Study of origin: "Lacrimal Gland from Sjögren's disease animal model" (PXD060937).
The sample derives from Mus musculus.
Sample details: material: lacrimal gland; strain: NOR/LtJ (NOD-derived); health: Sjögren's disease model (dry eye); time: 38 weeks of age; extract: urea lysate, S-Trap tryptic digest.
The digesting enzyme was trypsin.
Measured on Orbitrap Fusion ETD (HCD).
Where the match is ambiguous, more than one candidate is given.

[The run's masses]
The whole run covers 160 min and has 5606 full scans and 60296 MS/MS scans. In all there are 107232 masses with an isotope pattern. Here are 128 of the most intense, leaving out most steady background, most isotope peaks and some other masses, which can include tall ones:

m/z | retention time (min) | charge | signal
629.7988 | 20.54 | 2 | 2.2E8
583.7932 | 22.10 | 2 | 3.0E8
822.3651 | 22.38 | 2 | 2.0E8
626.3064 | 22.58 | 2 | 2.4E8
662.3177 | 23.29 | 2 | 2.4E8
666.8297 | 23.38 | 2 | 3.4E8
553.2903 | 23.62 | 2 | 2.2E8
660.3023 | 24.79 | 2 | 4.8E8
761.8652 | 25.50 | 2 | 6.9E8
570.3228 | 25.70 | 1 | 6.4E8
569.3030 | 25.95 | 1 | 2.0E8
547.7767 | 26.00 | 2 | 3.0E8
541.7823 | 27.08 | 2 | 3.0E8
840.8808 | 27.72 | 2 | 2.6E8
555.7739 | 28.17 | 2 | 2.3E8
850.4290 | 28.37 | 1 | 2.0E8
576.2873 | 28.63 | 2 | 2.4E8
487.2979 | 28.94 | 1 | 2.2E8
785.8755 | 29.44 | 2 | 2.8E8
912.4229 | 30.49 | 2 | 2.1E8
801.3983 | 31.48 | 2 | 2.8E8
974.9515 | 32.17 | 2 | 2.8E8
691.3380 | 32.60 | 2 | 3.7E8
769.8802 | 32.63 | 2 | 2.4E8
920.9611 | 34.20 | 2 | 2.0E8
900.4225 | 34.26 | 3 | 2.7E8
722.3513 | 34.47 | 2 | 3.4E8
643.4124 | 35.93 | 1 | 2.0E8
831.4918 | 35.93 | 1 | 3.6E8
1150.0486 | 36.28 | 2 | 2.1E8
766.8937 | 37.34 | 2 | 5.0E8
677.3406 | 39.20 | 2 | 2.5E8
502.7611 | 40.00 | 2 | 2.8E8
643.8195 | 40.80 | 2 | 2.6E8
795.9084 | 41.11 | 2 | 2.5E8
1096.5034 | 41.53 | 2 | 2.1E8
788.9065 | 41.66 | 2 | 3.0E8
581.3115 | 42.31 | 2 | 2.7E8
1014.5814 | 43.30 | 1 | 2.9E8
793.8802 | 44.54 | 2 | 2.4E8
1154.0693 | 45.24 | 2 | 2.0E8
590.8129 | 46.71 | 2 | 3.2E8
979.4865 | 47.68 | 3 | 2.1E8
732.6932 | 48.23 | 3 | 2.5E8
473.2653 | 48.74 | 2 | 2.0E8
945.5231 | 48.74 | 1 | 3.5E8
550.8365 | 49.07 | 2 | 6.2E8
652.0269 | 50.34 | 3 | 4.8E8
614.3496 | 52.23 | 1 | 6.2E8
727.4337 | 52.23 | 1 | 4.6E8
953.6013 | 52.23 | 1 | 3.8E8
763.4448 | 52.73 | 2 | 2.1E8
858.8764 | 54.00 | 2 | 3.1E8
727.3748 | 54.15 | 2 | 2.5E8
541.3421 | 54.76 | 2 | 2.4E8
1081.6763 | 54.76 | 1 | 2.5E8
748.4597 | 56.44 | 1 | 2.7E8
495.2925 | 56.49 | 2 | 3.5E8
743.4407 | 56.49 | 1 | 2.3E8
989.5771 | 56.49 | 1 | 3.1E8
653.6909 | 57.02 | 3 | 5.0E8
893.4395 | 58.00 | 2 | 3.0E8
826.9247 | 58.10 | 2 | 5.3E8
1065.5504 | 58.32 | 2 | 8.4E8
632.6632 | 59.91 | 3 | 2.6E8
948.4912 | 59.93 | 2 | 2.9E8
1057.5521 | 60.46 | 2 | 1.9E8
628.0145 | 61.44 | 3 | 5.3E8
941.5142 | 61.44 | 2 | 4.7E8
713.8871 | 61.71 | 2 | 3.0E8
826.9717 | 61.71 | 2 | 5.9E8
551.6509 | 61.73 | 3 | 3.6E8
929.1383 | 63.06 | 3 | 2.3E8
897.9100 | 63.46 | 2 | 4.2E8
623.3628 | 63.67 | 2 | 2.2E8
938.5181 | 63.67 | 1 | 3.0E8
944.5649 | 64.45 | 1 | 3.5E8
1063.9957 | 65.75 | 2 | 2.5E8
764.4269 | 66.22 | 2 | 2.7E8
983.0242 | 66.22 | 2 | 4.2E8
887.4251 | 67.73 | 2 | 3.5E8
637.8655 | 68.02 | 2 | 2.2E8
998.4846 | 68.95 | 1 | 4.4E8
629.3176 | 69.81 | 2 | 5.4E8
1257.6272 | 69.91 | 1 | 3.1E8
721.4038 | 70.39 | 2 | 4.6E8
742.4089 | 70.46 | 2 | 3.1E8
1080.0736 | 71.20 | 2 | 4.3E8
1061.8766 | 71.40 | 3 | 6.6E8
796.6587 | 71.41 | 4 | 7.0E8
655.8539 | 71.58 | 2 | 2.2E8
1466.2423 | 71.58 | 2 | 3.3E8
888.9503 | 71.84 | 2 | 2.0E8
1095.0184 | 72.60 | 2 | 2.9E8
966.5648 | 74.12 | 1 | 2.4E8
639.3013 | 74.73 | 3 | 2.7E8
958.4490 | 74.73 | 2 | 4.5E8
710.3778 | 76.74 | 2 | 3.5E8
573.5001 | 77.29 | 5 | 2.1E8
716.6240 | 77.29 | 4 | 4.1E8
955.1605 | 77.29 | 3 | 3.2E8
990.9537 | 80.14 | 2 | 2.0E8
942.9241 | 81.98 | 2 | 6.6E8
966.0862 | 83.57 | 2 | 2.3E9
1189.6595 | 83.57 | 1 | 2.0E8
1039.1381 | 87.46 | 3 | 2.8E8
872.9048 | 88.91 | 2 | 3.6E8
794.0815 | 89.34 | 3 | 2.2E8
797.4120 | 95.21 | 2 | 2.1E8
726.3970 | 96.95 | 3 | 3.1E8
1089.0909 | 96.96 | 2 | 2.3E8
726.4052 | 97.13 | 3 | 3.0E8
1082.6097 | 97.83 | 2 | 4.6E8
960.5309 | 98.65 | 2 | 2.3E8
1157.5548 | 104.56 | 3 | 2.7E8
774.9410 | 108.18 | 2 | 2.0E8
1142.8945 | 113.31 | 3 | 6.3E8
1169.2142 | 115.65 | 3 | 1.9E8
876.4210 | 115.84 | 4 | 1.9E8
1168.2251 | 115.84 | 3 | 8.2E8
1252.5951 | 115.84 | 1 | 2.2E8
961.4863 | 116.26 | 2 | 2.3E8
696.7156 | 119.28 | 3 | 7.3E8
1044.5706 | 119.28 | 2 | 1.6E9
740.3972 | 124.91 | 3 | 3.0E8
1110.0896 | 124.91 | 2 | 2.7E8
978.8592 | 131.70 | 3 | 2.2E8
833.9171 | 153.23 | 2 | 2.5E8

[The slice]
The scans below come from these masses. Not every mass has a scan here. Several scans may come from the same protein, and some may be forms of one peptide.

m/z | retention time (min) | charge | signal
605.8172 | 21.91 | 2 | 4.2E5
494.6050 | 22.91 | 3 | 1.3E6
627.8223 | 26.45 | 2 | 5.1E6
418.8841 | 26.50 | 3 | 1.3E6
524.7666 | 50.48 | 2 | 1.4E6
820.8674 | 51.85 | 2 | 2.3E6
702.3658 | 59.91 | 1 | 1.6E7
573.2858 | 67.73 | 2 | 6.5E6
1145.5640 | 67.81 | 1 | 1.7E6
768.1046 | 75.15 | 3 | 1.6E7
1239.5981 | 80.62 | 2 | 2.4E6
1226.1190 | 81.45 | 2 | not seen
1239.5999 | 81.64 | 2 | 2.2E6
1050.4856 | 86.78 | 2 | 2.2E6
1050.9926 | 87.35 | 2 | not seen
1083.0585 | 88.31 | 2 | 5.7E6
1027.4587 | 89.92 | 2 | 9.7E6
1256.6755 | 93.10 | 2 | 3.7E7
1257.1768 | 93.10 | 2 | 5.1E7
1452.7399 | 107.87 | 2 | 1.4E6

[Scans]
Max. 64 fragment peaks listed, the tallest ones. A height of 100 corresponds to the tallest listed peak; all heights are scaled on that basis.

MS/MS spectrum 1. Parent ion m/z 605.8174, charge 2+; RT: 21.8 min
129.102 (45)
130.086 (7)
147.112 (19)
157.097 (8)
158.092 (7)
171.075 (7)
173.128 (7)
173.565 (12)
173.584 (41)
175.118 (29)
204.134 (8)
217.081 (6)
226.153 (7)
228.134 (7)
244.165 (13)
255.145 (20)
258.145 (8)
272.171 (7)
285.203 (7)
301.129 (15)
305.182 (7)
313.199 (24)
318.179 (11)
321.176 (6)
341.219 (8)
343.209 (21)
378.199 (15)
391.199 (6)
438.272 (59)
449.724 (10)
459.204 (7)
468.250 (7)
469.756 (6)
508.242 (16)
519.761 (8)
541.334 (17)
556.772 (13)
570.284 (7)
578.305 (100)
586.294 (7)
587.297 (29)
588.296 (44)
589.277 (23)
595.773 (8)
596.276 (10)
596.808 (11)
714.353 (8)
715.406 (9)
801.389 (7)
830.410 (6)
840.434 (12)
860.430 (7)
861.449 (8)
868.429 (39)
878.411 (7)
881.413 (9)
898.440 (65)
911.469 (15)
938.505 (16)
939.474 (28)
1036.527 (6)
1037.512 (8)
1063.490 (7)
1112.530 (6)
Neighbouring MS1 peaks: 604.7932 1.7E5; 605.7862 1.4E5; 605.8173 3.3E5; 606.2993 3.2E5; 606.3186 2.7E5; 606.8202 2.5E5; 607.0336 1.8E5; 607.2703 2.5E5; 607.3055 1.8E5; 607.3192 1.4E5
Peptide call: none found

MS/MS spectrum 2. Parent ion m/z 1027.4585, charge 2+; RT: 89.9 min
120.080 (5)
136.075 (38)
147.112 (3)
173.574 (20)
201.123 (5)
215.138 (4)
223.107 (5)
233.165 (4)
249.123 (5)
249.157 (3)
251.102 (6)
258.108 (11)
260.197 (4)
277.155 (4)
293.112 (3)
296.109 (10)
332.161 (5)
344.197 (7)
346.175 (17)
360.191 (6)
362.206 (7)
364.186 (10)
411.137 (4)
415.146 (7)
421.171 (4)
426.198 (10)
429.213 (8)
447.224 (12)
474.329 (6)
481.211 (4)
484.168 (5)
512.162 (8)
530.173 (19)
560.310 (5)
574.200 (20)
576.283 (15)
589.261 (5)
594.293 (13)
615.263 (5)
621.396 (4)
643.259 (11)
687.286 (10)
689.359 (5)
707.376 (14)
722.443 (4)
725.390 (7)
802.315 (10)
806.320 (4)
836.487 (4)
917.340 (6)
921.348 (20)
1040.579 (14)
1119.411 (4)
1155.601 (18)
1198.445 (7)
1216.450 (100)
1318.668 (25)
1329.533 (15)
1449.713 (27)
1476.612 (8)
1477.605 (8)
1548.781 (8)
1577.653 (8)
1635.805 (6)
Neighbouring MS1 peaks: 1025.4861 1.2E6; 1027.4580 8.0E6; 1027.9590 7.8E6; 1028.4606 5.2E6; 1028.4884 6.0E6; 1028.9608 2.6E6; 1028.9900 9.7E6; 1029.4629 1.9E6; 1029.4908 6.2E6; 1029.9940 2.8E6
Peptide call: LSYLTFIPSDDDIYDC[+45.9877]K (99%)
From: H-2 class II histocompatibility antigen, A-D alpha chain (H2-Aa, P04228) (or a close relative)
Fragment assignments:
120.080 (5) [imm(F)]
136.075 (38) [imm(Y)]
147.112 (3) [y1]
173.574 (20) [n/a]
201.123 (5) [b2]
215.138 (4) [int(LT)]
223.107 (5) [int(SY-CO)]
233.165 (4) [n/a]
249.123 (5) [int(TF)]
249.157 (3) [int(YL-CO)]
251.102 (6) [int(SY)]
258.108 (11) [n/a]
260.197 (4) [n/a]
277.155 (4) [int(YL)]
293.112 (3) [n/a]
296.109 (10) [y2]
332.161 (5) [n/a]
344.197 (7) [int(LTF-H2O)]
346.175 (17) [b3-H2O]
360.191 (6) [n/a]
362.206 (7) [int(LTF)]
364.186 (10) [b3]
411.137 (4) [y3]
415.146 (7) [int(PSDD)]
421.171 (4) [n/a]
426.198 (10) [n/a]
429.213 (8) [n/a]
447.224 (12) [n/a]
474.329 (6) [n/a]
481.211 (4) [n/a]
484.168 (5) [n/a]
512.162 (8) [n/a]
530.173 (19) [int(PSDDD)]
560.310 (5) [b5-H2O]
574.200 (20) [y4]
576.283 (15) [n/a]
589.261 (5) [n/a]
594.293 (13) [n/a]
615.263 (5) [n/a]
621.396 (4) [n/a]
643.259 (11) [int(PSDDDI)]
687.286 (10) [y5]
689.359 (5) [n/a]
707.376 (14) [b6-H2O]
722.443 (4) [n/a]
725.390 (7) [b6]
802.315 (10) [y6]
806.320 (4) [n/a]
836.487 (4) [n/a]
917.340 (6) [y7]
921.348 (20) [n/a]
1040.579 (14) [n/a]
1119.411 (4) [y9]
1155.601 (18) [n/a]
1198.445 (7) [y10-H2O]
1216.450 (100) [y10]
1318.668 (25) [n/a]
1329.533 (15) [y11]
1449.713 (27) [n/a]
1476.612 (8) [y12]
1477.605 (8) [y12 13C]
1548.781 (8) [n/a]
1577.653 (8) [y13]
1635.805 (6) [n/a]

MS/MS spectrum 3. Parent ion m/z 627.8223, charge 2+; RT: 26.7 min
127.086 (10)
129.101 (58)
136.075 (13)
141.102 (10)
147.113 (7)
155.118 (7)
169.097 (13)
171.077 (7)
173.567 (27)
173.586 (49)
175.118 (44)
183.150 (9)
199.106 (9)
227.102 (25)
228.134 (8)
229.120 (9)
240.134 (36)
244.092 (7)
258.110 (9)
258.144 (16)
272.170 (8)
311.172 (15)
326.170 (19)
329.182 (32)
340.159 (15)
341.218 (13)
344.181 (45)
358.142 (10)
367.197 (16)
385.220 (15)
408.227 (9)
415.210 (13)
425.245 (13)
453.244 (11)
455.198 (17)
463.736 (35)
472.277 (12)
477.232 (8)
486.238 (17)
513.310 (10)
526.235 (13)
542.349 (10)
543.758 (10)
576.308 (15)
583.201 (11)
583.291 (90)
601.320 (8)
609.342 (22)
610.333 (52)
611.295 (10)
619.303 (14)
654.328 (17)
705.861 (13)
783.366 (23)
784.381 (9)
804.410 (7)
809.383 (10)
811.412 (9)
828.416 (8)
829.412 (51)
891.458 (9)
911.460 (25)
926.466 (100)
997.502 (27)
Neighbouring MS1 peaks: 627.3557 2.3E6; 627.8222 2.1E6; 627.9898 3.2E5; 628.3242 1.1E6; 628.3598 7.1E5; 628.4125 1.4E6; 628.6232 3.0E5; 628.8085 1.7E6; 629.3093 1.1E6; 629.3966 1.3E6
Peptide call: KEAPPMEKPEV (99%)
From: Small ribosomal subunit protein uS19 (Rps15, P62843)
Fragment assignments:
127.086 (10) [n/a]
129.101 (58) [n/a]
136.075 (13) [n/a]
141.102 (10) [int(AP-CO)]
147.113 (7) [n/a]
155.118 (7) [n/a]
169.097 (13) [int(AP)]
171.077 (7) [n/a]
173.567 (27) [n/a]
173.586 (49) [n/a]
175.118 (44) [n/a]
183.150 (9) [n/a]
199.106 (9) [int(PE-CO)]
227.102 (25) [int(PE)]
228.134 (8) [n/a]
229.120 (9) [y2-H2O]
240.134 (36) [b2-H2O]
244.092 (7) [n/a]
258.110 (9) [n/a]
258.144 (16) [b2]
272.170 (8) [n/a]
311.172 (15) [b3-H2O]
326.170 (19) [y3-H2O]
329.182 (32) [b3]
340.159 (15) [n/a]
341.218 (13) [n/a]
344.181 (45) [y3]
358.142 (10) [int(PME)]
367.197 (16) [n/a]
385.220 (15) [n/a]
408.227 (9) [b4-H2O]
415.210 (13) [y7²⁺]
425.245 (13) [n/a]
453.244 (11) [n/a]
455.198 (17) [int(PPME)]
463.736 (35) [y8²⁺]
472.277 (12) [y4]
477.232 (8) [n/a]
486.238 (17) [int(PMEK)]
513.310 (10) [n/a]
526.235 (13) [n/a]
542.349 (10) [n/a]
543.758 (10) [n/a]
576.308 (15) [n/a]
583.201 (11) [n/a]
583.291 (90) [int(PPMEK)]
601.320 (8) [y5]
609.342 (22) [n/a]
610.333 (52) [n/a]
611.295 (10) [n/a]
619.303 (14) [n/a]
654.328 (17) [b6]
705.861 (13) [n/a]
783.366 (23) [b7]
784.381 (9) [n/a]
804.410 (7) [n/a]
809.383 (10) [n/a]
811.412 (9) [n/a]
828.416 (8) [n/a]
829.412 (51) [y7]
891.458 (9) [n/a]
911.460 (25) [b8]
926.466 (100) [y8]
997.502 (27) [y9]

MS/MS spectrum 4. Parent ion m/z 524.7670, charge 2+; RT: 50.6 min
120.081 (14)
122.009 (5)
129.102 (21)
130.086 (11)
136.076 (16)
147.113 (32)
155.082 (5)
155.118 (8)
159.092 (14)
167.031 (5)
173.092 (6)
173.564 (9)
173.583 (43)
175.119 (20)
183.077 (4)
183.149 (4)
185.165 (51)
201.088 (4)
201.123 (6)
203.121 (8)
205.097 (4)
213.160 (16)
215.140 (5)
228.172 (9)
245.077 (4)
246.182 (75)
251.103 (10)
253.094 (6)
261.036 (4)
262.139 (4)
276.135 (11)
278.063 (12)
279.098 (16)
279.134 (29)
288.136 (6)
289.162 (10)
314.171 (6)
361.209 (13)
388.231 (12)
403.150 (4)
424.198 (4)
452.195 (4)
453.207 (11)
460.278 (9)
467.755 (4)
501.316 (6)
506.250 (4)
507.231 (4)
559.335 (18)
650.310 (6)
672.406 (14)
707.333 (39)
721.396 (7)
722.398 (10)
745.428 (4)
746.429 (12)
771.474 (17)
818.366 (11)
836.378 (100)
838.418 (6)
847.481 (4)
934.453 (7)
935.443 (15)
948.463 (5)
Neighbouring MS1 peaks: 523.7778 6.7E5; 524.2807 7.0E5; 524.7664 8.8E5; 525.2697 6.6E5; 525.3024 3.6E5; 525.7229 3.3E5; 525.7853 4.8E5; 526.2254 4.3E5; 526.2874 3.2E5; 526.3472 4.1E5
Peptide call: LVEGC[+45.9877]LVGGR (99%)
From: NADH dehydrogenase [ubiquinone] flavoprotein 1, mitochondrial (Ndufv1, Q91YT0)
Fragment assignments:
120.081 (14) [n/a]
122.009 (5) [n/a]
129.102 (21) [n/a]
130.086 (11) [n/a]
136.076 (16) [n/a]
147.113 (32) [n/a]
155.082 (5) [n/a]
155.118 (8) [n/a]
159.092 (14) [n/a]
167.031 (5) [n/a]
173.092 (6) [n/a]
173.564 (9) [n/a]
173.583 (43) [n/a]
175.119 (20) [y1]
183.077 (4) [n/a]
183.149 (4) [n/a]
185.165 (51) [a2]
201.088 (4) [n/a]
201.123 (6) [n/a]
203.121 (8) [n/a]
205.097 (4) [n/a]
213.160 (16) [b2]
215.140 (5) [n/a]
228.172 (9) [n/a]
245.077 (4) [n/a]
246.182 (75) [n/a]
251.103 (10) [n/a]
253.094 (6) [n/a]
261.036 (4) [n/a]
262.139 (4) [n/a]
276.135 (11) [n/a]
278.063 (12) [n/a]
279.098 (16) [n/a]
279.134 (29) [n/a]
288.136 (6) [n/a]
289.162 (10) [y3]
314.171 (6) [n/a]
361.209 (13) [n/a]
388.231 (12) [y4]
403.150 (4) [n/a]
424.198 (4) [n/a]
452.195 (4) [n/a]
453.207 (11) [n/a]
460.278 (9) [n/a]
467.755 (4) [n/a]
501.316 (6) [y5]
506.250 (4) [n/a]
507.231 (4) [n/a]
559.335 (18) [n/a]
650.310 (6) [y6]
672.406 (14) [n/a]
707.333 (39) [y7]
721.396 (7) [n/a]
722.398 (10) [n/a]
745.428 (4) [n/a]
746.429 (12) [n/a]
771.474 (17) [n/a]
818.366 (11) [y8-H2O]
836.378 (100) [y8]
838.418 (6) [n/a]
847.481 (4) [n/a]
934.453 (7) [n/a]
935.443 (15) [y9]
948.463 (5) [n/a]

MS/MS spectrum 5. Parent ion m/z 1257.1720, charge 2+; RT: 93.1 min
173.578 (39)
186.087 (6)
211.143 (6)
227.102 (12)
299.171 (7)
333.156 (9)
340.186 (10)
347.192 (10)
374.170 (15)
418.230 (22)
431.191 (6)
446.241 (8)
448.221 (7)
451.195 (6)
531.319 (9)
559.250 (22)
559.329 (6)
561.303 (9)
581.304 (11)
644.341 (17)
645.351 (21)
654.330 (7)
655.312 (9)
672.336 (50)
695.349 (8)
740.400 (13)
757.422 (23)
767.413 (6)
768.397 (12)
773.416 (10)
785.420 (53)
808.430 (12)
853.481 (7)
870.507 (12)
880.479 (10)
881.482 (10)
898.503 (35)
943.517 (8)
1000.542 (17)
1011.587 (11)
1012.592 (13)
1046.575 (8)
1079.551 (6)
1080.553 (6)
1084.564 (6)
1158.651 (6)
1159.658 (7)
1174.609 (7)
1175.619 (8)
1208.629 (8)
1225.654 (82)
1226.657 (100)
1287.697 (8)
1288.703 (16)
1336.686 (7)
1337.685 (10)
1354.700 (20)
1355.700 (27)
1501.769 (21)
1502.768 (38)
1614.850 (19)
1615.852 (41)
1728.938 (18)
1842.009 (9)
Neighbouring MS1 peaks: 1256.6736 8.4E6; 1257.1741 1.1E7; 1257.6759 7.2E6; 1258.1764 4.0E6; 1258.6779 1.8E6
Peptide call: LPEFGQLILFEPQGGLQNIAAEK selected as M+1 (90%)
From: H-2 class II histocompatibility antigen, A-D alpha chain (H2-Aa, P04228)
Fragment assignments:
173.578 (39) [n/a]
186.087 (6) [int(GQ)]
211.143 (6) [b2]
227.102 (12) [int(PE)]
299.171 (7) [int(GQL)]
333.156 (9) [int(FGQ)]
340.186 (10) [b3]
347.192 (10) [y3]
374.170 (15) [int(PEF)]
418.230 (22) [y4]
431.191 (6) [int(PEFG)]
446.241 (8) [int(FGQL)]
448.221 (7) [n/a]
451.195 (6) [n/a]
531.319 (9) [y5]
559.250 (22) [int(PEFGQ)]
559.329 (6) [n/a]
561.303 (9) [n/a]
581.304 (11) [int(PQGGLQ)]
644.341 (17) [a6]
645.351 (21) [y6]
654.330 (7) [b6-H2O]
655.312 (9) [b6-NH3]
672.336 (50) [b6]
695.349 (8) [n/a]
740.400 (13) [n/a]
757.422 (23) [a7]
767.413 (6) [b7-H2O]
768.397 (12) [b7-NH3]
773.416 (10) [y7]
785.420 (53) [b7]
808.430 (12) [n/a]
853.481 (7) [n/a]
870.507 (12) [a8]
880.479 (10) [n/a]
881.482 (10) [b8-NH3]
898.503 (35) [b8]
943.517 (8) [y9]
1000.542 (17) [y10]
1011.587 (11) [b9]
1012.592 (13) [b9 13C]
1046.575 (8) [n/a]
1079.551 (6) [n/a]
1080.553 (6) [n/a]
1084.564 (6) [n/a]
1158.651 (6) [b10]
1159.658 (7) [b10 13C]
1174.609 (7) [n/a]
1175.619 (8) [n/a]
1208.629 (8) [y12-NH3]
1225.654 (82) [y12]
1226.657 (100) [y12 13C]
1287.697 (8) [b11]
1288.703 (16) [b11 13C]
1336.686 (7) [y13-H2O]
1337.685 (10) [y13-H2O 13C]
1354.700 (20) [y13]
1355.700 (27) [y13 13C]
1501.769 (21) [y14]
1502.768 (38) [y14 13C]
1614.850 (19) [y15]
1615.852 (41) [y15 13C]
1728.938 (18) [n/a]
1842.009 (9) [n/a]

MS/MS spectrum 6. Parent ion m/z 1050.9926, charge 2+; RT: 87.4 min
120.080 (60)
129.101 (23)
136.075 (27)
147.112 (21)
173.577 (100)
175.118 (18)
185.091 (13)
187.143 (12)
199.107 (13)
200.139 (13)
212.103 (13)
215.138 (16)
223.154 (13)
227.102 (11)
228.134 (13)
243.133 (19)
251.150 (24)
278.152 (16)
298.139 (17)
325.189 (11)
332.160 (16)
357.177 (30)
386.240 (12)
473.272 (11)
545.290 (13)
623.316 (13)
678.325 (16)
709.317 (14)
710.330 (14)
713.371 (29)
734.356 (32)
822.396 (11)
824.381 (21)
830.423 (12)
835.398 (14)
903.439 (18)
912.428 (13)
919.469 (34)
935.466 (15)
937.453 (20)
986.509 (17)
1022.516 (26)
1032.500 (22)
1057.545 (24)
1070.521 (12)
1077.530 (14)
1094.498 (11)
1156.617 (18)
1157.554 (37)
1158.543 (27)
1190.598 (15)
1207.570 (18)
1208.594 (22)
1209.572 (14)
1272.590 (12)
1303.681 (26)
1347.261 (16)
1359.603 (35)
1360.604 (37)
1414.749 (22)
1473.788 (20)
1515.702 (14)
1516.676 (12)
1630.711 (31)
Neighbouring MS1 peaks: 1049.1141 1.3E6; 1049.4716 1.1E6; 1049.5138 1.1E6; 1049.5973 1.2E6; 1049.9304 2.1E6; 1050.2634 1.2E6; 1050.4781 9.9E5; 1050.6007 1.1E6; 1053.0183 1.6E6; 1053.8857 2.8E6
Peptide call: LENIN[+0.9840]GVSDGYLNSLC[+45.9877]SVR selected as M+1 (90%)
From: Desmoplakin (Dsp, E9Q557)
Fragment assignments:
120.080 (60) [n/a]
129.101 (23) [n/a]
136.075 (27) [imm(Y)]
147.112 (21) [n/a]
173.577 (100) [n/a]
175.118 (18) [y1]
185.091 (13) [n/a]
187.143 (12) [n/a]
199.107 (13) [n/a]
200.139 (13) [n/a]
212.103 (13) [n/a]
215.138 (16) [a2]
223.154 (13) [n/a]
227.102 (11) [n/a]
228.134 (13) [n/a]
243.133 (19) [b2]
251.150 (24) [n/a]
278.152 (16) [n/a]
298.139 (17) [n/a]
325.189 (11) [n/a]
332.160 (16) [n/a]
357.177 (30) [b3]
386.240 (12) [n/a]
473.272 (11) [n/a]
545.290 (13) [n/a]
623.316 (13) [n/a]
678.325 (16) [n/a]
709.317 (14) [n/a]
710.330 (14) [y6]
713.371 (29) [n/a]
734.356 (32) [n/a]
822.396 (11) [n/a]
824.381 (21) [y7]
830.423 (12) [n/a]
835.398 (14) [n/a]
903.439 (18) [n/a]
912.428 (13) [n/a]
919.469 (34) [n/a]
935.466 (15) [n/a]
937.453 (20) [y8]
986.509 (17) [n/a]
1022.516 (26) [n/a]
1032.500 (22) [n/a]
1057.545 (24) [n/a]
1070.521 (12) [n/a]
1077.530 (14) [n/a]
1094.498 (11) [n/a]
1156.617 (18) [n/a]
1157.554 (37) [y10]
1158.543 (27) [n/a]
1190.598 (15) [n/a]
1207.570 (18) [n/a]
1208.594 (22) [n/a]
1209.572 (14) [n/a]
1272.590 (12) [y11]
1303.681 (26) [n/a]
1347.261 (16) [n/a]
1359.603 (35) [y12]
1360.604 (37) [y12 13C]
1414.749 (22) [n/a]
1473.788 (20) [n/a]
1515.702 (14) [y14]
1516.676 (12) [n/a]
1630.711 (31) [y15]

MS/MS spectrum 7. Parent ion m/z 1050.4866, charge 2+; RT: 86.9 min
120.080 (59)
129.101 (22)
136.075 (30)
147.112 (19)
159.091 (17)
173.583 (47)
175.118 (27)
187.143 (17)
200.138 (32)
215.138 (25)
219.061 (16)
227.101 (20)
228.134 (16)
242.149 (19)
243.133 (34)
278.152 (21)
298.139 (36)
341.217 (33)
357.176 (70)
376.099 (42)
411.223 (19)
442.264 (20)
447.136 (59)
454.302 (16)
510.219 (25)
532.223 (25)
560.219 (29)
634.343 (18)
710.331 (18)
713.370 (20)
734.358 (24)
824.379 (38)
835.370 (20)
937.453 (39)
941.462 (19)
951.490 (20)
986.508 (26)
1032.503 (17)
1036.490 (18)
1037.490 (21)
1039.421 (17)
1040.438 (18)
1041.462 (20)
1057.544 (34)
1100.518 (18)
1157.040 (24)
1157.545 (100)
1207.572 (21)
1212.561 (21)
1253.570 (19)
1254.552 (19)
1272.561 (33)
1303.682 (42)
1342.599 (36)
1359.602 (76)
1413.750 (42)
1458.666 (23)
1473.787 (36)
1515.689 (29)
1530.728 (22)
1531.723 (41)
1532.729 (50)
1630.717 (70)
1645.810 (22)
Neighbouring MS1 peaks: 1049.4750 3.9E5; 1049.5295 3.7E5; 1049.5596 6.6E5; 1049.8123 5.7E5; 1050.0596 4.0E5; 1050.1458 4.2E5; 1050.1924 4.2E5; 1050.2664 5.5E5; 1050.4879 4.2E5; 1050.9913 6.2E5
Peptide call: LENIN[+0.9840]GVSDGYLNSLC[+45.9877]SVR (99%)
From: Desmoplakin (Dsp, E9Q557)
Fragment assignments:
120.080 (59) [n/a]
129.101 (22) [n/a]
136.075 (30) [imm(Y)]
147.112 (19) [n/a]
159.091 (17) [n/a]
173.583 (47) [n/a]
175.118 (27) [y1]
187.143 (17) [n/a]
200.138 (32) [n/a]
215.138 (25) [a2]
219.061 (16) [n/a]
227.101 (20) [n/a]
228.134 (16) [n/a]
242.149 (19) [n/a]
243.133 (34) [b2]
278.152 (21) [n/a]
298.139 (36) [n/a]
341.217 (33) [n/a]
357.176 (70) [b3]
376.099 (42) [n/a]
411.223 (19) [n/a]
442.264 (20) [n/a]
447.136 (59) [n/a]
454.302 (16) [n/a]
510.219 (25) [y4]
532.223 (25) [n/a]
560.219 (29) [n/a]
634.343 (18) [n/a]
710.331 (18) [y6]
713.370 (20) [n/a]
734.358 (24) [n/a]
824.379 (38) [y7]
835.370 (20) [n/a]
937.453 (39) [y8]
941.462 (19) [n/a]
951.490 (20) [n/a]
986.508 (26) [n/a]
1032.503 (17) [n/a]
1036.490 (18) [n/a]
1037.490 (21) [n/a]
1039.421 (17) [n/a]
1040.438 (18) [n/a]
1041.462 (20) [n/a]
1057.544 (34) [n/a]
1100.518 (18) [y9]
1157.040 (24) [n/a]
1157.545 (100) [y10]
1207.572 (21) [n/a]
1212.561 (21) [n/a]
1253.570 (19) [n/a]
1254.552 (19) [y11-H2O]
1272.561 (33) [y11]
1303.682 (42) [n/a]
1342.599 (36) [n/a]
1359.602 (76) [y12]
1413.750 (42) [n/a]
1458.666 (23) [y13]
1473.787 (36) [n/a]
1515.689 (29) [y14]
1530.728 (22) [n/a]
1531.723 (41) [n/a]
1532.729 (50) [n/a]
1630.717 (70) [y15]
1645.810 (22) [n/a]

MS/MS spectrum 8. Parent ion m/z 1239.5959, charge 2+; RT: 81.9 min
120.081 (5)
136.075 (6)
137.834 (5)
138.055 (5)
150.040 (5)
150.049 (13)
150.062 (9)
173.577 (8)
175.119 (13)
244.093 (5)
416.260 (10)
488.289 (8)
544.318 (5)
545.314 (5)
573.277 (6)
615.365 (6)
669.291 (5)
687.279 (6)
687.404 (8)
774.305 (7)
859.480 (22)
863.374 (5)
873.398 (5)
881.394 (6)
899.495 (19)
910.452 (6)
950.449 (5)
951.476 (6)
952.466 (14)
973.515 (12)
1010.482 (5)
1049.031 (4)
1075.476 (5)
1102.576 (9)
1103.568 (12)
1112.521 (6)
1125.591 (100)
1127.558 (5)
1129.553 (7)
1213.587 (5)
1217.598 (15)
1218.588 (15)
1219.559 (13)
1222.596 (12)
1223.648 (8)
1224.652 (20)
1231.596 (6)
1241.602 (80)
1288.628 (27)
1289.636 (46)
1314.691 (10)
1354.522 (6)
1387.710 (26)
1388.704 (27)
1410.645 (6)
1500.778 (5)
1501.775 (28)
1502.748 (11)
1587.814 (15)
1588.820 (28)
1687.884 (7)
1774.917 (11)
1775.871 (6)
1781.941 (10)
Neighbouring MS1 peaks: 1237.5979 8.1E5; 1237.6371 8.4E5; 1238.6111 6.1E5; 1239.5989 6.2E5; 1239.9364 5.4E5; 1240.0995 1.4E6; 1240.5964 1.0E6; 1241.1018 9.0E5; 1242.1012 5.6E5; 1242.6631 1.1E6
Peptide call: VSNGAGSMSVSLVADEN[+0.9840]PFAQGALR (50%); or another sequence or form (50%)
From: Gelsolin (Gsn, P13020), if the peptide is right
Fragment assignments:
120.081 (5) [imm(F)]
136.075 (6) [n/a]
137.834 (5) [n/a]
138.055 (5) [n/a]
150.040 (5) [n/a]
150.049 (13) [n/a]
150.062 (9) [n/a]
173.577 (8) [n/a]
175.119 (13) [y1]
244.093 (5) [n/a]
416.260 (10) [y4]
488.289 (8) [n/a]
544.318 (5) [y5]
545.314 (5) [n/a]
573.277 (6) [b7]
615.365 (6) [y6]
669.291 (5) [n/a]
687.279 (6) [b8-NH3]
687.404 (8) [n/a]
774.305 (7) [b9-NH3]
859.480 (22) [y8]
863.374 (5) [n/a]
873.398 (5) [b10-NH3]
881.394 (6) [n/a]
899.495 (19) [n/a]
910.452 (6) [n/a]
950.449 (5) [n/a]
951.476 (6) [n/a]
952.466 (14) [n/a]
973.515 (12) [n/a]
1010.482 (5) [n/a]
1049.031 (4) [n/a]
1075.476 (5) [n/a]
1102.576 (9) [n/a]
1103.568 (12) [y10]
1112.521 (6) [n/a]
1125.591 (100) [n/a]
1127.558 (5) [n/a]
1129.553 (7) [n/a]
1213.587 (5) [n/a]
1217.598 (15) [n/a]
1218.588 (15) [y11]
1219.559 (13) [n/a]
1222.596 (12) [n/a]
1223.648 (8) [n/a]
1224.652 (20) [n/a]
1231.596 (6) [n/a]
1241.602 (80) [n/a]
1288.628 (27) [n/a]
1289.636 (46) [y12]
1314.691 (10) [n/a]
1354.522 (6) [n/a]
1387.710 (26) [n/a]
1388.704 (27) [y13]
1410.645 (6) [n/a]
1500.778 (5) [n/a]
1501.775 (28) [y14]
1502.748 (11) [n/a]
1587.814 (15) [n/a]
1588.820 (28) [y15]
1687.884 (7) [y16]
1774.917 (11) [y17]
1775.871 (6) [n/a]
1781.941 (10) [n/a]

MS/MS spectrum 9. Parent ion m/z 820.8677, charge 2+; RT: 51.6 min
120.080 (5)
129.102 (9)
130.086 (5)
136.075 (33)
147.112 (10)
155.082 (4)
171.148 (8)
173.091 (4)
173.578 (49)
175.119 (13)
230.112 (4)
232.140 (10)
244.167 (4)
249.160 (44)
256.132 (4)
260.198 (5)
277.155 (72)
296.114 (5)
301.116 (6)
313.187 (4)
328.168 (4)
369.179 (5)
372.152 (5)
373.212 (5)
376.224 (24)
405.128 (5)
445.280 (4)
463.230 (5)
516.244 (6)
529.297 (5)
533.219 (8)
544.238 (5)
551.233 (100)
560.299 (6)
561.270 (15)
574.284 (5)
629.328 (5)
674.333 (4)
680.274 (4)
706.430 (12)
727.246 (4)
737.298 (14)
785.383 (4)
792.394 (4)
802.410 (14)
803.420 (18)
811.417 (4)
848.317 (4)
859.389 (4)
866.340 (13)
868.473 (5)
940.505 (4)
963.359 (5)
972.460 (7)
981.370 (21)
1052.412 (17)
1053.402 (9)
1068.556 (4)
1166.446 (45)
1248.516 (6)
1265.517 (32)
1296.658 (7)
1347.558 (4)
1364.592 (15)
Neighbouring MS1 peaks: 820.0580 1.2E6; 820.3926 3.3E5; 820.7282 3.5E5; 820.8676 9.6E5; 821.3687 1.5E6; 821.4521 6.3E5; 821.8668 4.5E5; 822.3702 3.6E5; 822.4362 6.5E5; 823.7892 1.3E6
Peptide call: YLVVNADEGEPGTC[+45.9877]K (99%)
From: NADH dehydrogenase [ubiquinone] flavoprotein 1, mitochondrial (Ndufv1, Q91YT0)
Fragment assignments:
120.080 (5) [n/a]
129.102 (9) [y1-H2O]
130.086 (5) [y1-NH3]
136.075 (33) [imm(Y)]
147.112 (10) [y1]
155.082 (4) [int(PG)]
171.148 (8) [n/a]
173.091 (4) [n/a]
173.578 (49) [n/a]
175.119 (13) [n/a]
230.112 (4) [n/a]
232.140 (10) [n/a]
244.167 (4) [n/a]
249.160 (44) [a2]
256.132 (4) [int(PGT)]
260.198 (5) [n/a]
277.155 (72) [b2]
296.114 (5) [y2]
301.116 (6) [int(NAD)]
313.187 (4) [int(VVN)]
328.168 (4) [n/a]
369.179 (5) [n/a]
372.152 (5) [n/a]
373.212 (5) [n/a]
376.224 (24) [b3]
405.128 (5) [int(PGTC[+45.9877])]
445.280 (4) [n/a]
463.230 (5) [n/a]
516.244 (6) [n/a]
529.297 (5) [n/a]
533.219 (8) [y5-H2O]
544.238 (5) [n/a]
551.233 (100) [y5]
560.299 (6) [n/a]
561.270 (15) [n/a]
574.284 (5) [n/a]
629.328 (5) [n/a]
674.333 (4) [n/a]
680.274 (4) [y6]
706.430 (12) [n/a]
727.246 (4) [n/a]
737.298 (14) [y7]
785.383 (4) [n/a]
792.394 (4) [n/a]
802.410 (14) [n/a]
803.420 (18) [n/a]
811.417 (4) [n/a]
848.317 (4) [n/a]
859.389 (4) [n/a]
866.340 (13) [y8]
868.473 (5) [n/a]
940.505 (4) [n/a]
963.359 (5) [y9-H2O]
972.460 (7) [n/a]
981.370 (21) [y9]
1052.412 (17) [y10]
1053.402 (9) [n/a]
1068.556 (4) [n/a]
1166.446 (45) [y11]
1248.516 (6) [n/a]
1265.517 (32) [y12]
1296.658 (7) [n/a]
1347.558 (4) [y13-NH3]
1364.592 (15) [y13]

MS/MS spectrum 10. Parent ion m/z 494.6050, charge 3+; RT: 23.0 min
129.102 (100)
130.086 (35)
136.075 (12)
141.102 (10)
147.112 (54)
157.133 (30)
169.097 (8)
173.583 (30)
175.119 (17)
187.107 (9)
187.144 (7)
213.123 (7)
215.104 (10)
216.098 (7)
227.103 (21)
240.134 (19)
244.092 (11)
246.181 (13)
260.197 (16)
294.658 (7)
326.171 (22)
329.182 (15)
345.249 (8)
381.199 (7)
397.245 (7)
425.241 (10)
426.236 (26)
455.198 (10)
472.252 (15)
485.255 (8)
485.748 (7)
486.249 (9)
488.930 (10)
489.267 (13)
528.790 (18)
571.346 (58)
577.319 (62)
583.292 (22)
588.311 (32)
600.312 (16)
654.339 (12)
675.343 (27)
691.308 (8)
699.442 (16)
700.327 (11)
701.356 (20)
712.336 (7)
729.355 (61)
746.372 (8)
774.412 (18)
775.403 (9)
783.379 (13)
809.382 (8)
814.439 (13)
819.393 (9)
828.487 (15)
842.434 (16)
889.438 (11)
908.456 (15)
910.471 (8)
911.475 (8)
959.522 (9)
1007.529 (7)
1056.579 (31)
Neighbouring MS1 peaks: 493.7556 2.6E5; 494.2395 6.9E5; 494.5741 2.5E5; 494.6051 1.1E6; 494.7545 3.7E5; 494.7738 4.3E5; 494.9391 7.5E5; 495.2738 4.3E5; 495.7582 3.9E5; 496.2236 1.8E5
Against scan 3, this peptide measures about 227.16 Da heavier. Shared peaks include scan 3's b3, b6, b7 and b8. Shifted by that mass, divided by the ion's charge: scan 3's y3 to 571.346 (y5 here), y4 to 699.442 (y6 here), y5 to 828.487 (y7 here), y7 to 1056.579 (y9 here), y7²⁺ to 528.790 (y9²⁺ here).
Peptide call: KEAPPMEKPEVVK (99%)
From: Small ribosomal subunit protein uS19 (Rps15, P62843)
Fragment assignments:
129.102 (100) [y1-H2O]
130.086 (35) [y1-NH3]
136.075 (12) [n/a]
141.102 (10) [n/a]
147.112 (54) [y1]
157.133 (30) [n/a]
169.097 (8) [n/a]
173.583 (30) [n/a]
175.119 (17) [n/a]
187.107 (9) [n/a]
187.144 (7) [n/a]
213.123 (7) [n/a]
215.104 (10) [n/a]
216.098 (7) [n/a]
227.103 (21) [n/a]
240.134 (19) [b2-H2O]
244.092 (11) [n/a]
246.181 (13) [y2]
260.197 (16) [n/a]
294.658 (7) [n/a]
326.171 (22) [int(PEV)]
329.182 (15) [b3]
345.249 (8) [y3]
381.199 (7) [n/a]
397.245 (7) [n/a]
425.241 (10) [int(PEVV)]
426.236 (26) [b4]
455.198 (10) [int(PPME)]
472.252 (15) [n/a]
485.255 (8) [n/a]
485.748 (7) [n/a]
486.249 (9) [n/a]
488.930 (10) [precursor-NH3³⁺]
489.267 (13) [precursor-NH3³⁺ 13C]
528.790 (18) [y9²⁺]
571.346 (58) [y5]
577.319 (62) [y10²⁺]
583.292 (22) [int(PPMEK)]
588.311 (32) [n/a]
600.312 (16) [n/a]
654.339 (12) [b6]
675.343 (27) [n/a]
691.308 (8) [n/a]
699.442 (16) [y6]
700.327 (11) [n/a]
701.356 (20) [n/a]
712.336 (7) [int(PMEKPE)]
729.355 (61) [n/a]
746.372 (8) [n/a]
774.412 (18) [n/a]
775.403 (9) [n/a]
783.379 (13) [b7]
809.382 (8) [n/a]
814.439 (13) [n/a]
819.393 (9) [n/a]
828.487 (15) [y7]
842.434 (16) [n/a]
889.438 (11) [n/a]
908.456 (15) [n/a]
910.471 (8) [n/a]
911.475 (8) [b8]
959.522 (9) [y8]
1007.529 (7) [n/a]
1056.579 (31) [y9]
Probably mixed in: VDVSPTSQR [z=2] - 175.119 y1; 215.104 b2; 588.311 y5; 675.343 y6; 774.412 y7; 889.438 y8

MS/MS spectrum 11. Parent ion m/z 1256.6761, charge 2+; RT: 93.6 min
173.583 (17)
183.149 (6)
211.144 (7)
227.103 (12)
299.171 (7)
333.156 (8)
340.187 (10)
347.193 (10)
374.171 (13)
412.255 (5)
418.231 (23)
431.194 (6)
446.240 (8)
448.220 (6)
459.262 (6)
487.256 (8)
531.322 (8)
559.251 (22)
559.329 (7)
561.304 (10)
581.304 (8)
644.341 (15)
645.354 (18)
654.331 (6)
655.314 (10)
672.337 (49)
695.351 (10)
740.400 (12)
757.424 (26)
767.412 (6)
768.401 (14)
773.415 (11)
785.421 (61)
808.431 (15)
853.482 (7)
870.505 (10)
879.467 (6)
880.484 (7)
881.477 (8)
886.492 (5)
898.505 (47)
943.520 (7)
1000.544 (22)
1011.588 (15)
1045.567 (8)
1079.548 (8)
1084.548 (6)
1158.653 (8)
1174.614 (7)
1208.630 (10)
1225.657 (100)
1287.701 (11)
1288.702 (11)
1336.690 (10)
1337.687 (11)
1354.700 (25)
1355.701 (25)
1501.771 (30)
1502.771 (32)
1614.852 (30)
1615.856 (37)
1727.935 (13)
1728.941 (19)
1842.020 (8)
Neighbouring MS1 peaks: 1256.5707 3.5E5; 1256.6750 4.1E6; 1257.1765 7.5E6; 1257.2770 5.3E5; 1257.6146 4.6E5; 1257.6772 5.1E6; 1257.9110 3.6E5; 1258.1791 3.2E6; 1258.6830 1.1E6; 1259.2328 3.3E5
Peptide call: LPEFGQLILFEPQGGLQNIAAEK (99%)
From: H-2 class II histocompatibility antigen, A-D alpha chain (H2-Aa, P04228)
Fragment assignments:
173.583 (17) [n/a]
183.149 (6) [a2]
211.144 (7) [b2]
227.103 (12) [int(PE)]
299.171 (7) [int(GQL)]
333.156 (8) [int(FGQ)]
340.187 (10) [b3]
347.193 (10) [y3]
374.171 (13) [int(PEF)]
412.255 (5) [int(GQLI)]
418.231 (23) [y4]
431.194 (6) [int(PEFG)]
446.240 (8) [int(FGQL)]
448.220 (6) [n/a]
459.262 (6) [a4]
487.256 (8) [b4]
531.322 (8) [n/a]
559.251 (22) [int(PEFGQ)]
559.329 (7) [n/a]
561.304 (10) [n/a]
581.304 (8) [int(PQGGLQ)]
644.341 (15) [a6]
645.354 (18) [y6]
654.331 (6) [b6-H2O]
655.314 (10) [b6-NH3]
672.337 (49) [b6]
695.351 (10) [n/a]
740.400 (12) [n/a]
757.424 (26) [a7]
767.412 (6) [b7-H2O]
768.401 (14) [b7-NH3]
773.415 (11) [y7]
785.421 (61) [b7]
808.431 (15) [n/a]
853.482 (7) [n/a]
870.505 (10) [a8]
879.467 (6) [n/a]
880.484 (7) [n/a]
881.477 (8) [b8-NH3]
886.492 (5) [n/a]
898.505 (47) [b8]
943.520 (7) [y9]
1000.544 (22) [y10]
1011.588 (15) [b9]
1045.567 (8) [n/a]
1079.548 (8) [n/a]
1084.548 (6) [n/a]
1158.653 (8) [b10]
1174.614 (7) [n/a]
1208.630 (10) [y12-NH3]
1225.657 (100) [y12]
1287.701 (11) [b11]
1288.702 (11) [b11 13C]
1336.690 (10) [y13-H2O]
1337.687 (11) [y13-H2O 13C]
1354.700 (25) [y13]
1355.701 (25) [y13 13C]
1501.771 (30) [y14]
1502.771 (32) [y14 13C]
1614.852 (30) [y15]
1615.856 (37) [y15 13C]
1727.935 (13) [y16]
1728.941 (19) [y16 13C]
1842.020 (8) [n/a]

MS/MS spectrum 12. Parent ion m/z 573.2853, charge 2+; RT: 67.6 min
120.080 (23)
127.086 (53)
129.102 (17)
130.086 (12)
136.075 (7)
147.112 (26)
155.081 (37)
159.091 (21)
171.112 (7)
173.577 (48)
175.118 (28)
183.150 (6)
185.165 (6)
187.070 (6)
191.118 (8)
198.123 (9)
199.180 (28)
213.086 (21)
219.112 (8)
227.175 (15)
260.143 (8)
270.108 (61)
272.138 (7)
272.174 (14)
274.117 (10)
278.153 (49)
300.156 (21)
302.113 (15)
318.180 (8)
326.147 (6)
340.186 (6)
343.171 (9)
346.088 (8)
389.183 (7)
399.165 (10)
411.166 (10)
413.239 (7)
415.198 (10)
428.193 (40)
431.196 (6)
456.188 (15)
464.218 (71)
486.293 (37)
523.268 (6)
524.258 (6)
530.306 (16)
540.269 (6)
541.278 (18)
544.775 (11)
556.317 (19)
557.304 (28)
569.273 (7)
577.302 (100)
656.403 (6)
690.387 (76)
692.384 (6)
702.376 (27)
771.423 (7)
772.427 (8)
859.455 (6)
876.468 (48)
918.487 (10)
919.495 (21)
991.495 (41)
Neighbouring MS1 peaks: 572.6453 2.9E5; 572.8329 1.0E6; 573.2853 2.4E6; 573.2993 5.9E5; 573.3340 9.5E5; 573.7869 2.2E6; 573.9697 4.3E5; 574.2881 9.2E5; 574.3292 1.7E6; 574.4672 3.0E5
Peptide call: GPDWILGEMK (99%)
From: NADH dehydrogenase [ubiquinone] flavoprotein 1, mitochondrial (Ndufv1, Q91YT0)
Fragment assignments:
120.080 (23) [n/a]
127.086 (53) [a2]
129.102 (17) [y1-H2O]
130.086 (12) [y1-NH3]
136.075 (7) [n/a]
147.112 (26) [y1]
155.081 (37) [b2]
159.091 (21) [imm(W)]
171.112 (7) [int(LG)]
173.577 (48) [n/a]
175.118 (28) [n/a]
183.150 (6) [n/a]
185.165 (6) [n/a]
187.070 (6) [int(GE)]
191.118 (8) [n/a]
198.123 (9) [n/a]
199.180 (28) [n/a]
213.086 (21) [int(PD)]
219.112 (8) [n/a]
227.175 (15) [n/a]
260.143 (8) [y2-H2O]
270.108 (61) [b3]
272.138 (7) [n/a]
272.174 (14) [n/a]
274.117 (10) [int(DW-CO)]
278.153 (49) [y2]
300.156 (21) [int(LGE)]
302.113 (15) [int(DW)]
318.180 (8) [n/a]
326.147 (6) [n/a]
340.186 (6) [n/a]
343.171 (9) [n/a]
346.088 (8) [n/a]
389.183 (7) [y3-H2O]
399.165 (10) [int(PDW)]
411.166 (10) [n/a]
413.239 (7) [int(ILGE)]
415.198 (10) [int(DWI)]
428.193 (40) [a4]
431.196 (6) [int(LGEM)]
456.188 (15) [b4]
464.218 (71) [y4]
486.293 (37) [n/a]
523.268 (6) [n/a]
524.258 (6) [n/a]
530.306 (16) [n/a]
540.269 (6) [n/a]
541.278 (18) [a5]
544.775 (11) [y9²⁺]
556.317 (19) [n/a]
557.304 (28) [n/a]
569.273 (7) [b5]
577.302 (100) [y5]
656.403 (6) [n/a]
690.387 (76) [y6]
692.384 (6) [n/a]
702.376 (27) [n/a]
771.423 (7) [n/a]
772.427 (8) [n/a]
859.455 (6) [n/a]
876.468 (48) [y7]
918.487 (10) [n/a]
919.495 (21) [n/a]
991.495 (41) [y8]
Probably mixed in: ILFDGIPLEK [z=2] - 227.175 b2; 486.293 y4; 656.403 y6; 771.423 y7; 918.487 y8

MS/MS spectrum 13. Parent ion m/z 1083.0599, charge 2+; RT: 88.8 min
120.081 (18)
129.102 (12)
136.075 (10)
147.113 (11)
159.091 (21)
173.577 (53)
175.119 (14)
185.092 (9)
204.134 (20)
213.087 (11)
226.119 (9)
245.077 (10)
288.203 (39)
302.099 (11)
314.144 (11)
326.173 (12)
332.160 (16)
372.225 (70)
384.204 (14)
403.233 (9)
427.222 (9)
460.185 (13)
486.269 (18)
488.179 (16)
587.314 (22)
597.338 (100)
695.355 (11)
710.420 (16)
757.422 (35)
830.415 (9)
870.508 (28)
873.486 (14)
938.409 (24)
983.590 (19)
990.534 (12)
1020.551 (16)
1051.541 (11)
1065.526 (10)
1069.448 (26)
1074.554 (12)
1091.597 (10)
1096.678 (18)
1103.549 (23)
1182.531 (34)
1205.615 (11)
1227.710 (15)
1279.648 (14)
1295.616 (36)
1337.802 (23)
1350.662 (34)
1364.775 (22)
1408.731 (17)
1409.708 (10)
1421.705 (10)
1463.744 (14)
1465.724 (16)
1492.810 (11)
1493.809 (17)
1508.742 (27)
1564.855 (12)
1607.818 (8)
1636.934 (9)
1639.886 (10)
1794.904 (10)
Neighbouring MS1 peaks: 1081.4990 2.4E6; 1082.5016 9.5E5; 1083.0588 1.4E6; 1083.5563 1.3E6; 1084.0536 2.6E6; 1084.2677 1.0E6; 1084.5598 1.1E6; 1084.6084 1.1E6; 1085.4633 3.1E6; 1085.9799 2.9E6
Peptide call: DEGWLAEHMLILGITNPAGK (99%)
From: Phosphoenolpyruvate carboxykinase [GTP], mitochondrial (Pck2, Q8BH04)
Fragment assignments:
120.081 (18) [n/a]
129.102 (12) [y1-H2O]
136.075 (10) [n/a]
147.113 (11) [y1]
159.091 (21) [imm(W)]
173.577 (53) [n/a]
175.119 (14) [n/a]
185.092 (9) [n/a]
204.134 (20) [y2]
213.087 (11) [n/a]
226.119 (9) [int(PAG)]
245.077 (10) [b2]
288.203 (39) [n/a]
302.099 (11) [b3]
314.144 (11) [n/a]
326.173 (12) [n/a]
332.160 (16) [n/a]
372.225 (70) [y4]
384.204 (14) [n/a]
403.233 (9) [n/a]
427.222 (9) [n/a]
460.185 (13) [a4]
486.269 (18) [y5]
488.179 (16) [b4]
587.314 (22) [y6]
597.338 (100) [n/a]
695.355 (11) [n/a]
710.420 (16) [n/a]
757.422 (35) [y8]
830.415 (9) [n/a]
870.508 (28) [y9]
873.486 (14) [n/a]
938.409 (24) [b8]
983.590 (19) [y10]
990.534 (12) [n/a]
1020.551 (16) [n/a]
1051.541 (11) [n/a]
1065.526 (10) [n/a]
1069.448 (26) [b9]
1074.554 (12) [precursor-NH3²⁺]
1091.597 (10) [n/a]
1096.678 (18) [y11]
1103.549 (23) [n/a]
1182.531 (34) [b10]
1205.615 (11) [n/a]
1227.710 (15) [y12]
1279.648 (14) [n/a]
1295.616 (36) [b11]
1337.802 (23) [n/a]
1350.662 (34) [n/a]
1364.775 (22) [y13]
1408.731 (17) [n/a]
1409.708 (10) [n/a]
1421.705 (10) [n/a]
1463.744 (14) [n/a]
1465.724 (16) [b13]
1492.810 (11) [n/a]
1493.809 (17) [y14]
1508.742 (27) [n/a]
1564.855 (12) [y15]
1607.818 (8) [n/a]
1636.934 (9) [n/a]
1639.886 (10) [n/a]
1794.904 (10) [n/a]

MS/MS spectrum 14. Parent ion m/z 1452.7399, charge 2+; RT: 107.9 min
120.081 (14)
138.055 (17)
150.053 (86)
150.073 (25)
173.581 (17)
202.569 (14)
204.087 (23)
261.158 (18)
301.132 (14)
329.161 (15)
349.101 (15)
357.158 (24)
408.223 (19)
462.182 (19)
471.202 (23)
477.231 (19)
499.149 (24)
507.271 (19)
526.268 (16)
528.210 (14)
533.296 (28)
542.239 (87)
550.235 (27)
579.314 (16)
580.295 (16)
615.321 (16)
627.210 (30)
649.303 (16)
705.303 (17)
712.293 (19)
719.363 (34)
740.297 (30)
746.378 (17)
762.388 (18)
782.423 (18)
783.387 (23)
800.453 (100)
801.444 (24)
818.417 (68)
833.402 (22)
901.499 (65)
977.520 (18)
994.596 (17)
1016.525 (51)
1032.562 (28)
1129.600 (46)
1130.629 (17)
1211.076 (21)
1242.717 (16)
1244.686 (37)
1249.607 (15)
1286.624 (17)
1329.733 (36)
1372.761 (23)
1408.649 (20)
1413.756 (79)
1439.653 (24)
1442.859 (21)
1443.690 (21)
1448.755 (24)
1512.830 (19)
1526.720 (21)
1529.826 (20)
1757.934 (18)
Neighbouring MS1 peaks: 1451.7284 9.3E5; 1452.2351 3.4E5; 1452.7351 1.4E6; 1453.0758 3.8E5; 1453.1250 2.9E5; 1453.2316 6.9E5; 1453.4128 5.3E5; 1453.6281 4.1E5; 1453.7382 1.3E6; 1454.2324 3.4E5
Peptide call: FMC[+45.9877]AQLPNPVLDSISIIDTPGILSGEK (90%)
From: EH domain-containing protein 1 (Ehd1, Q9WVK4)
Fragment assignments:
120.081 (14) [imm(F)]
138.055 (17) [n/a]
150.053 (86) [n/a]
150.073 (25) [n/a]
173.581 (17) [n/a]
202.569 (14) [n/a]
204.087 (23) [n/a]
261.158 (18) [n/a]
301.132 (14) [n/a]
329.161 (15) [n/a]
349.101 (15) [int(C[+45.9877]AQ)]
357.158 (24) [n/a]
408.223 (19) [int(PNPV)]
462.182 (19) [int(C[+45.9877]AQL)]
471.202 (23) [n/a]
477.231 (19) [n/a]
499.149 (24) [b4]
507.271 (19) [n/a]
526.268 (16) [n/a]
528.210 (14) [n/a]
533.296 (28) [y5]
542.239 (87) [n/a]
550.235 (27) [n/a]
579.314 (16) [n/a]
580.295 (16) [n/a]
615.321 (16) [n/a]
627.210 (30) [b5]
649.303 (16) [n/a]
705.303 (17) [n/a]
712.293 (19) [n/a]
719.363 (34) [n/a]
740.297 (30) [b6]
746.378 (17) [n/a]
762.388 (18) [n/a]
782.423 (18) [n/a]
783.387 (23) [n/a]
800.453 (100) [y8]
801.444 (24) [n/a]
818.417 (68) [n/a]
833.402 (22) [n/a]
901.499 (65) [y9]
977.520 (18) [n/a]
994.596 (17) [n/a]
1016.525 (51) [y10]
1032.562 (28) [n/a]
1129.600 (46) [y11]
1130.629 (17) [y22-H2O²⁺]
1211.076 (21) [n/a]
1242.717 (16) [y12]
1244.686 (37) [n/a]
1249.607 (15) [n/a]
1286.624 (17) [n/a]
1329.733 (36) [y13]
1372.761 (23) [n/a]
1408.649 (20) [n/a]
1413.756 (79) [n/a]
1439.653 (24) [n/a]
1442.859 (21) [n/a]
1443.690 (21) [n/a]
1448.755 (24) [n/a]
1512.830 (19) [y15-NH3]
1526.720 (21) [n/a]
1529.826 (20) [y15]
1757.934 (18) [y17]

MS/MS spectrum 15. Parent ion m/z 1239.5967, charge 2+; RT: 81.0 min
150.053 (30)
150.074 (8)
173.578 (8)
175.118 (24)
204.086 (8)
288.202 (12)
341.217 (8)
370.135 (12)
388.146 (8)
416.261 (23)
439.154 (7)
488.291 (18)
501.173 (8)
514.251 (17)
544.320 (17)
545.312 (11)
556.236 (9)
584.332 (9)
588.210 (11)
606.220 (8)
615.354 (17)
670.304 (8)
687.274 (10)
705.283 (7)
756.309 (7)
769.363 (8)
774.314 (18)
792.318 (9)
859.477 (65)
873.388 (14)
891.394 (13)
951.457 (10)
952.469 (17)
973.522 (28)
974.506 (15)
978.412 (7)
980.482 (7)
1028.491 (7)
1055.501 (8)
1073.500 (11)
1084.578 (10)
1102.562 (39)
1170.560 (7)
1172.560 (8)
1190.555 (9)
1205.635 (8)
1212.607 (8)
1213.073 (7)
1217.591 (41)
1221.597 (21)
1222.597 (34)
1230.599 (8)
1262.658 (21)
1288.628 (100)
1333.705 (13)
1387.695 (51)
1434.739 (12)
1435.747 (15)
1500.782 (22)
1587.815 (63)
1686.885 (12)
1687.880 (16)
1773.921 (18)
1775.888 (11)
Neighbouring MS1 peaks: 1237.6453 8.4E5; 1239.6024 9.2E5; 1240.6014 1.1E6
Peptide call: VSN[+0.9840]GAGSMSVSLVADENPFAQGALR (90%)
From: Gelsolin (Gsn, P13020)
Fragment assignments:
150.053 (30) [n/a]
150.074 (8) [n/a]
173.578 (8) [n/a]
175.118 (24) [y1]
204.086 (8) [n/a]
288.202 (12) [y2]
341.217 (8) [n/a]
370.135 (12) [n/a]
388.146 (8) [n/a]
416.261 (23) [y4]
439.154 (7) [n/a]
488.291 (18) [n/a]
501.173 (8) [n/a]
514.251 (17) [n/a]
544.320 (17) [y5]
545.312 (11) [n/a]
556.236 (9) [b7-H2O]
584.332 (9) [n/a]
588.210 (11) [n/a]
606.220 (8) [n/a]
615.354 (17) [y6]
670.304 (8) [n/a]
687.274 (10) [b8-H2O]
705.283 (7) [b8]
756.309 (7) [n/a]
769.363 (8) [n/a]
774.314 (18) [b9-H2O]
792.318 (9) [b9]
859.477 (65) [y8]
873.388 (14) [b10-H2O]
891.394 (13) [b10]
951.457 (10) [n/a]
952.469 (17) [n/a]
973.522 (28) [y9]
974.506 (15) [n/a]
978.412 (7) [b11]
980.482 (7) [n/a]
1028.491 (7) [n/a]
1055.501 (8) [n/a]
1073.500 (11) [b12-H2O]
1084.578 (10) [n/a]
1102.562 (39) [y10]
1170.560 (7) [n/a]
1172.560 (8) [b13-H2O]
1190.555 (9) [b13]
1205.635 (8) [n/a]
1212.607 (8) [n/a]
1213.073 (7) [n/a]
1217.591 (41) [y11]
1221.597 (21) [n/a]
1222.597 (34) [n/a]
1230.599 (8) [precursor-H2O²⁺]
1262.658 (21) [n/a]
1288.628 (100) [y12]
1333.705 (13) [n/a]
1387.695 (51) [y13]
1434.739 (12) [n/a]
1435.747 (15) [n/a]
1500.782 (22) [y14]
1587.815 (63) [y15]
1686.885 (12) [y16]
1687.880 (16) [y16 13C]
1773.921 (18) [y17]
1775.888 (11) [n/a]

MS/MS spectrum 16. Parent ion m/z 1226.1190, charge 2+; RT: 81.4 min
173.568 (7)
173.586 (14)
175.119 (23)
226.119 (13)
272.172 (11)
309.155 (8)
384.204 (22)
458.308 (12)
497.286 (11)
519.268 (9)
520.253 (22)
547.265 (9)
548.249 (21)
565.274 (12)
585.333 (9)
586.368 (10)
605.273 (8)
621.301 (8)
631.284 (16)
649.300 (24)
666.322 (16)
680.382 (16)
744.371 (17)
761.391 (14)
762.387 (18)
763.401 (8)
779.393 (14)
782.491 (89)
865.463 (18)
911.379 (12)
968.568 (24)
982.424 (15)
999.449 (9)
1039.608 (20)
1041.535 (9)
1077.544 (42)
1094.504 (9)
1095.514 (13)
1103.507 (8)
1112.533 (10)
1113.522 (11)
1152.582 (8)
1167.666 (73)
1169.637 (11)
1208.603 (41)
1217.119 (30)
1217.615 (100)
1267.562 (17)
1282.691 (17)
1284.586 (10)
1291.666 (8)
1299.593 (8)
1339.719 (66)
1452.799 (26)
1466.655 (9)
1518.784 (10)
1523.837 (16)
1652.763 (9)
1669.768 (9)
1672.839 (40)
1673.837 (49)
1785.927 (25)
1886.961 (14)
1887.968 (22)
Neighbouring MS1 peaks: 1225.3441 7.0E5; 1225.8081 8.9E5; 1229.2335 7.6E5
Peptide call: QIEGHTIC[+45.9877]ALGDGAAWPVQGLIR (99%)
From: NADH dehydrogenase [ubiquinone] flavoprotein 1, mitochondrial (Ndufv1, Q91YT0)
Fragment assignments:
173.568 (7) [n/a]
173.586 (14) [n/a]
175.119 (23) [y1]
226.119 (13) [n/a]
272.172 (11) [n/a]
309.155 (8) [n/a]
384.204 (22) [n/a]
458.308 (12) [y4]
497.286 (11) [n/a]
519.268 (9) [n/a]
520.253 (22) [n/a]
547.265 (9) [b5-H2O]
548.249 (21) [b5-NH3]
565.274 (12) [b5]
585.333 (9) [n/a]
586.368 (10) [y5]
605.273 (8) [n/a]
621.301 (8) [n/a]
631.284 (16) [n/a]
649.300 (24) [b6-NH3]
666.322 (16) [b6]
680.382 (16) [n/a]
744.371 (17) [n/a]
761.391 (14) [b7-H2O]
762.387 (18) [b7-NH3]
763.401 (8) [n/a]
779.393 (14) [n/a]
782.491 (89) [y7]
865.463 (18) [n/a]
911.379 (12) [b8-NH3]
968.568 (24) [y8]
982.424 (15) [b9-NH3]
999.449 (9) [b9]
1039.608 (20) [y9]
1041.535 (9) [n/a]
1077.544 (42) [n/a]
1094.504 (9) [b10-H2O]
1095.514 (13) [b10-NH3]
1103.507 (8) [n/a]
1112.533 (10) [b10]
1113.522 (11) [n/a]
1152.582 (8) [n/a]
1167.666 (73) [y11]
1169.637 (11) [n/a]
1208.603 (41) [n/a]
1217.119 (30) [precursor-H2O²⁺]
1217.615 (100) [precursor-NH3²⁺]
1267.562 (17) [b12-NH3]
1282.691 (17) [y12]
1284.586 (10) [b12]
1291.666 (8) [n/a]
1299.593 (8) [n/a]
1339.719 (66) [y13]
1452.799 (26) [y14]
1466.655 (9) [b15-NH3]
1518.784 (10) [n/a]
1523.837 (16) [y15]
1652.763 (9) [n/a]
1669.768 (9) [b16]
1672.839 (40) [y16]
1673.837 (49) [y16 13C]
1785.927 (25) [y17]
1886.961 (14) [y18]
1887.968 (22) [y18 13C]

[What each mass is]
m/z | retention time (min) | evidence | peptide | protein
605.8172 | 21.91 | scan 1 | unassigned | -
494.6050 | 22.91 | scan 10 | KEAPPMEKPEVVK | Rps15
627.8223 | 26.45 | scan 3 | KEAPPMEKPEV | Rps15
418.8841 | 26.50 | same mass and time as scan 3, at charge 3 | KEAPPMEKPEV | Rps15
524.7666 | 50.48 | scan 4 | LVEGC[+45.9877]LVGGR | Ndufv1
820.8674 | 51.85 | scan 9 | YLVVNADEGEPGTC[+45.9877]K | Ndufv1
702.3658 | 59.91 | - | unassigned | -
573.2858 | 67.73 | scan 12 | GPDWILGEMK | Ndufv1
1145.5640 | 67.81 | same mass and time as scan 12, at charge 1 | GPDWILGEMK | Ndufv1
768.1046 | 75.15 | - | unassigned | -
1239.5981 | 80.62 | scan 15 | VSN[+0.9840]GAGSMSVSLVADENPFAQGALR | Gsn
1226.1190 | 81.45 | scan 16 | QIEGHTIC[+45.9877]ALGDGAAWPVQGLIR | Ndufv1
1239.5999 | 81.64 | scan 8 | VSNGAGSMSVSLVADEN[+0.9840]PFAQGALR (uncertain) | Gsn, if the peptide is right
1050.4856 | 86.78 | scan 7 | LENIN[+0.9840]GVSDGYLNSLC[+45.9877]SVR | Dsp
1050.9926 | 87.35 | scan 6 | LENIN[+0.9840]GVSDGYLNSLC[+45.9877]SVR selected as M+1 | Dsp
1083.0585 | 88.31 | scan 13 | DEGWLAEHMLILGITNPAGK | Pck2
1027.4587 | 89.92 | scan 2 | LSYLTFIPSDDDIYDC[+45.9877]K | H2-Aa (or a close relative)
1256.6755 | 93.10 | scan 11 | LPEFGQLILFEPQGGLQNIAAEK | H2-Aa
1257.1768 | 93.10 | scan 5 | LPEFGQLILFEPQGGLQNIAAEK selected as M+1 | H2-Aa
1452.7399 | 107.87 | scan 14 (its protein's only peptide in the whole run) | FMC[+45.9877]AQLPNPVLDSISIIDTPGILSGEK | Ehd1 (rests on one peptide)

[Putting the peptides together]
- Scans 2, 5 and 11: 2 peptides of H-2 class II histocompatibility antigen, A-D alpha chain (H2-Aa, P04228). These scans cover residues 72-94 and 175-191 of its 256 residues. 1 of the peptides could also come from a close relative.
- Scans 3 and 10: 2 peptides of Small ribosomal subunit protein uS19 (Rps15, P62843). These scans cover residues 65-77 of its 145 residues.
- Scans 4, 9, 12 and 16: 4 peptides of NADH dehydrogenase [ubiquinone] flavoprotein 1, mitochondrial (Ndufv1, Q91YT0). These scans cover residues 72-81, 112-126, 138-147 and 418-440 of its 464 residues.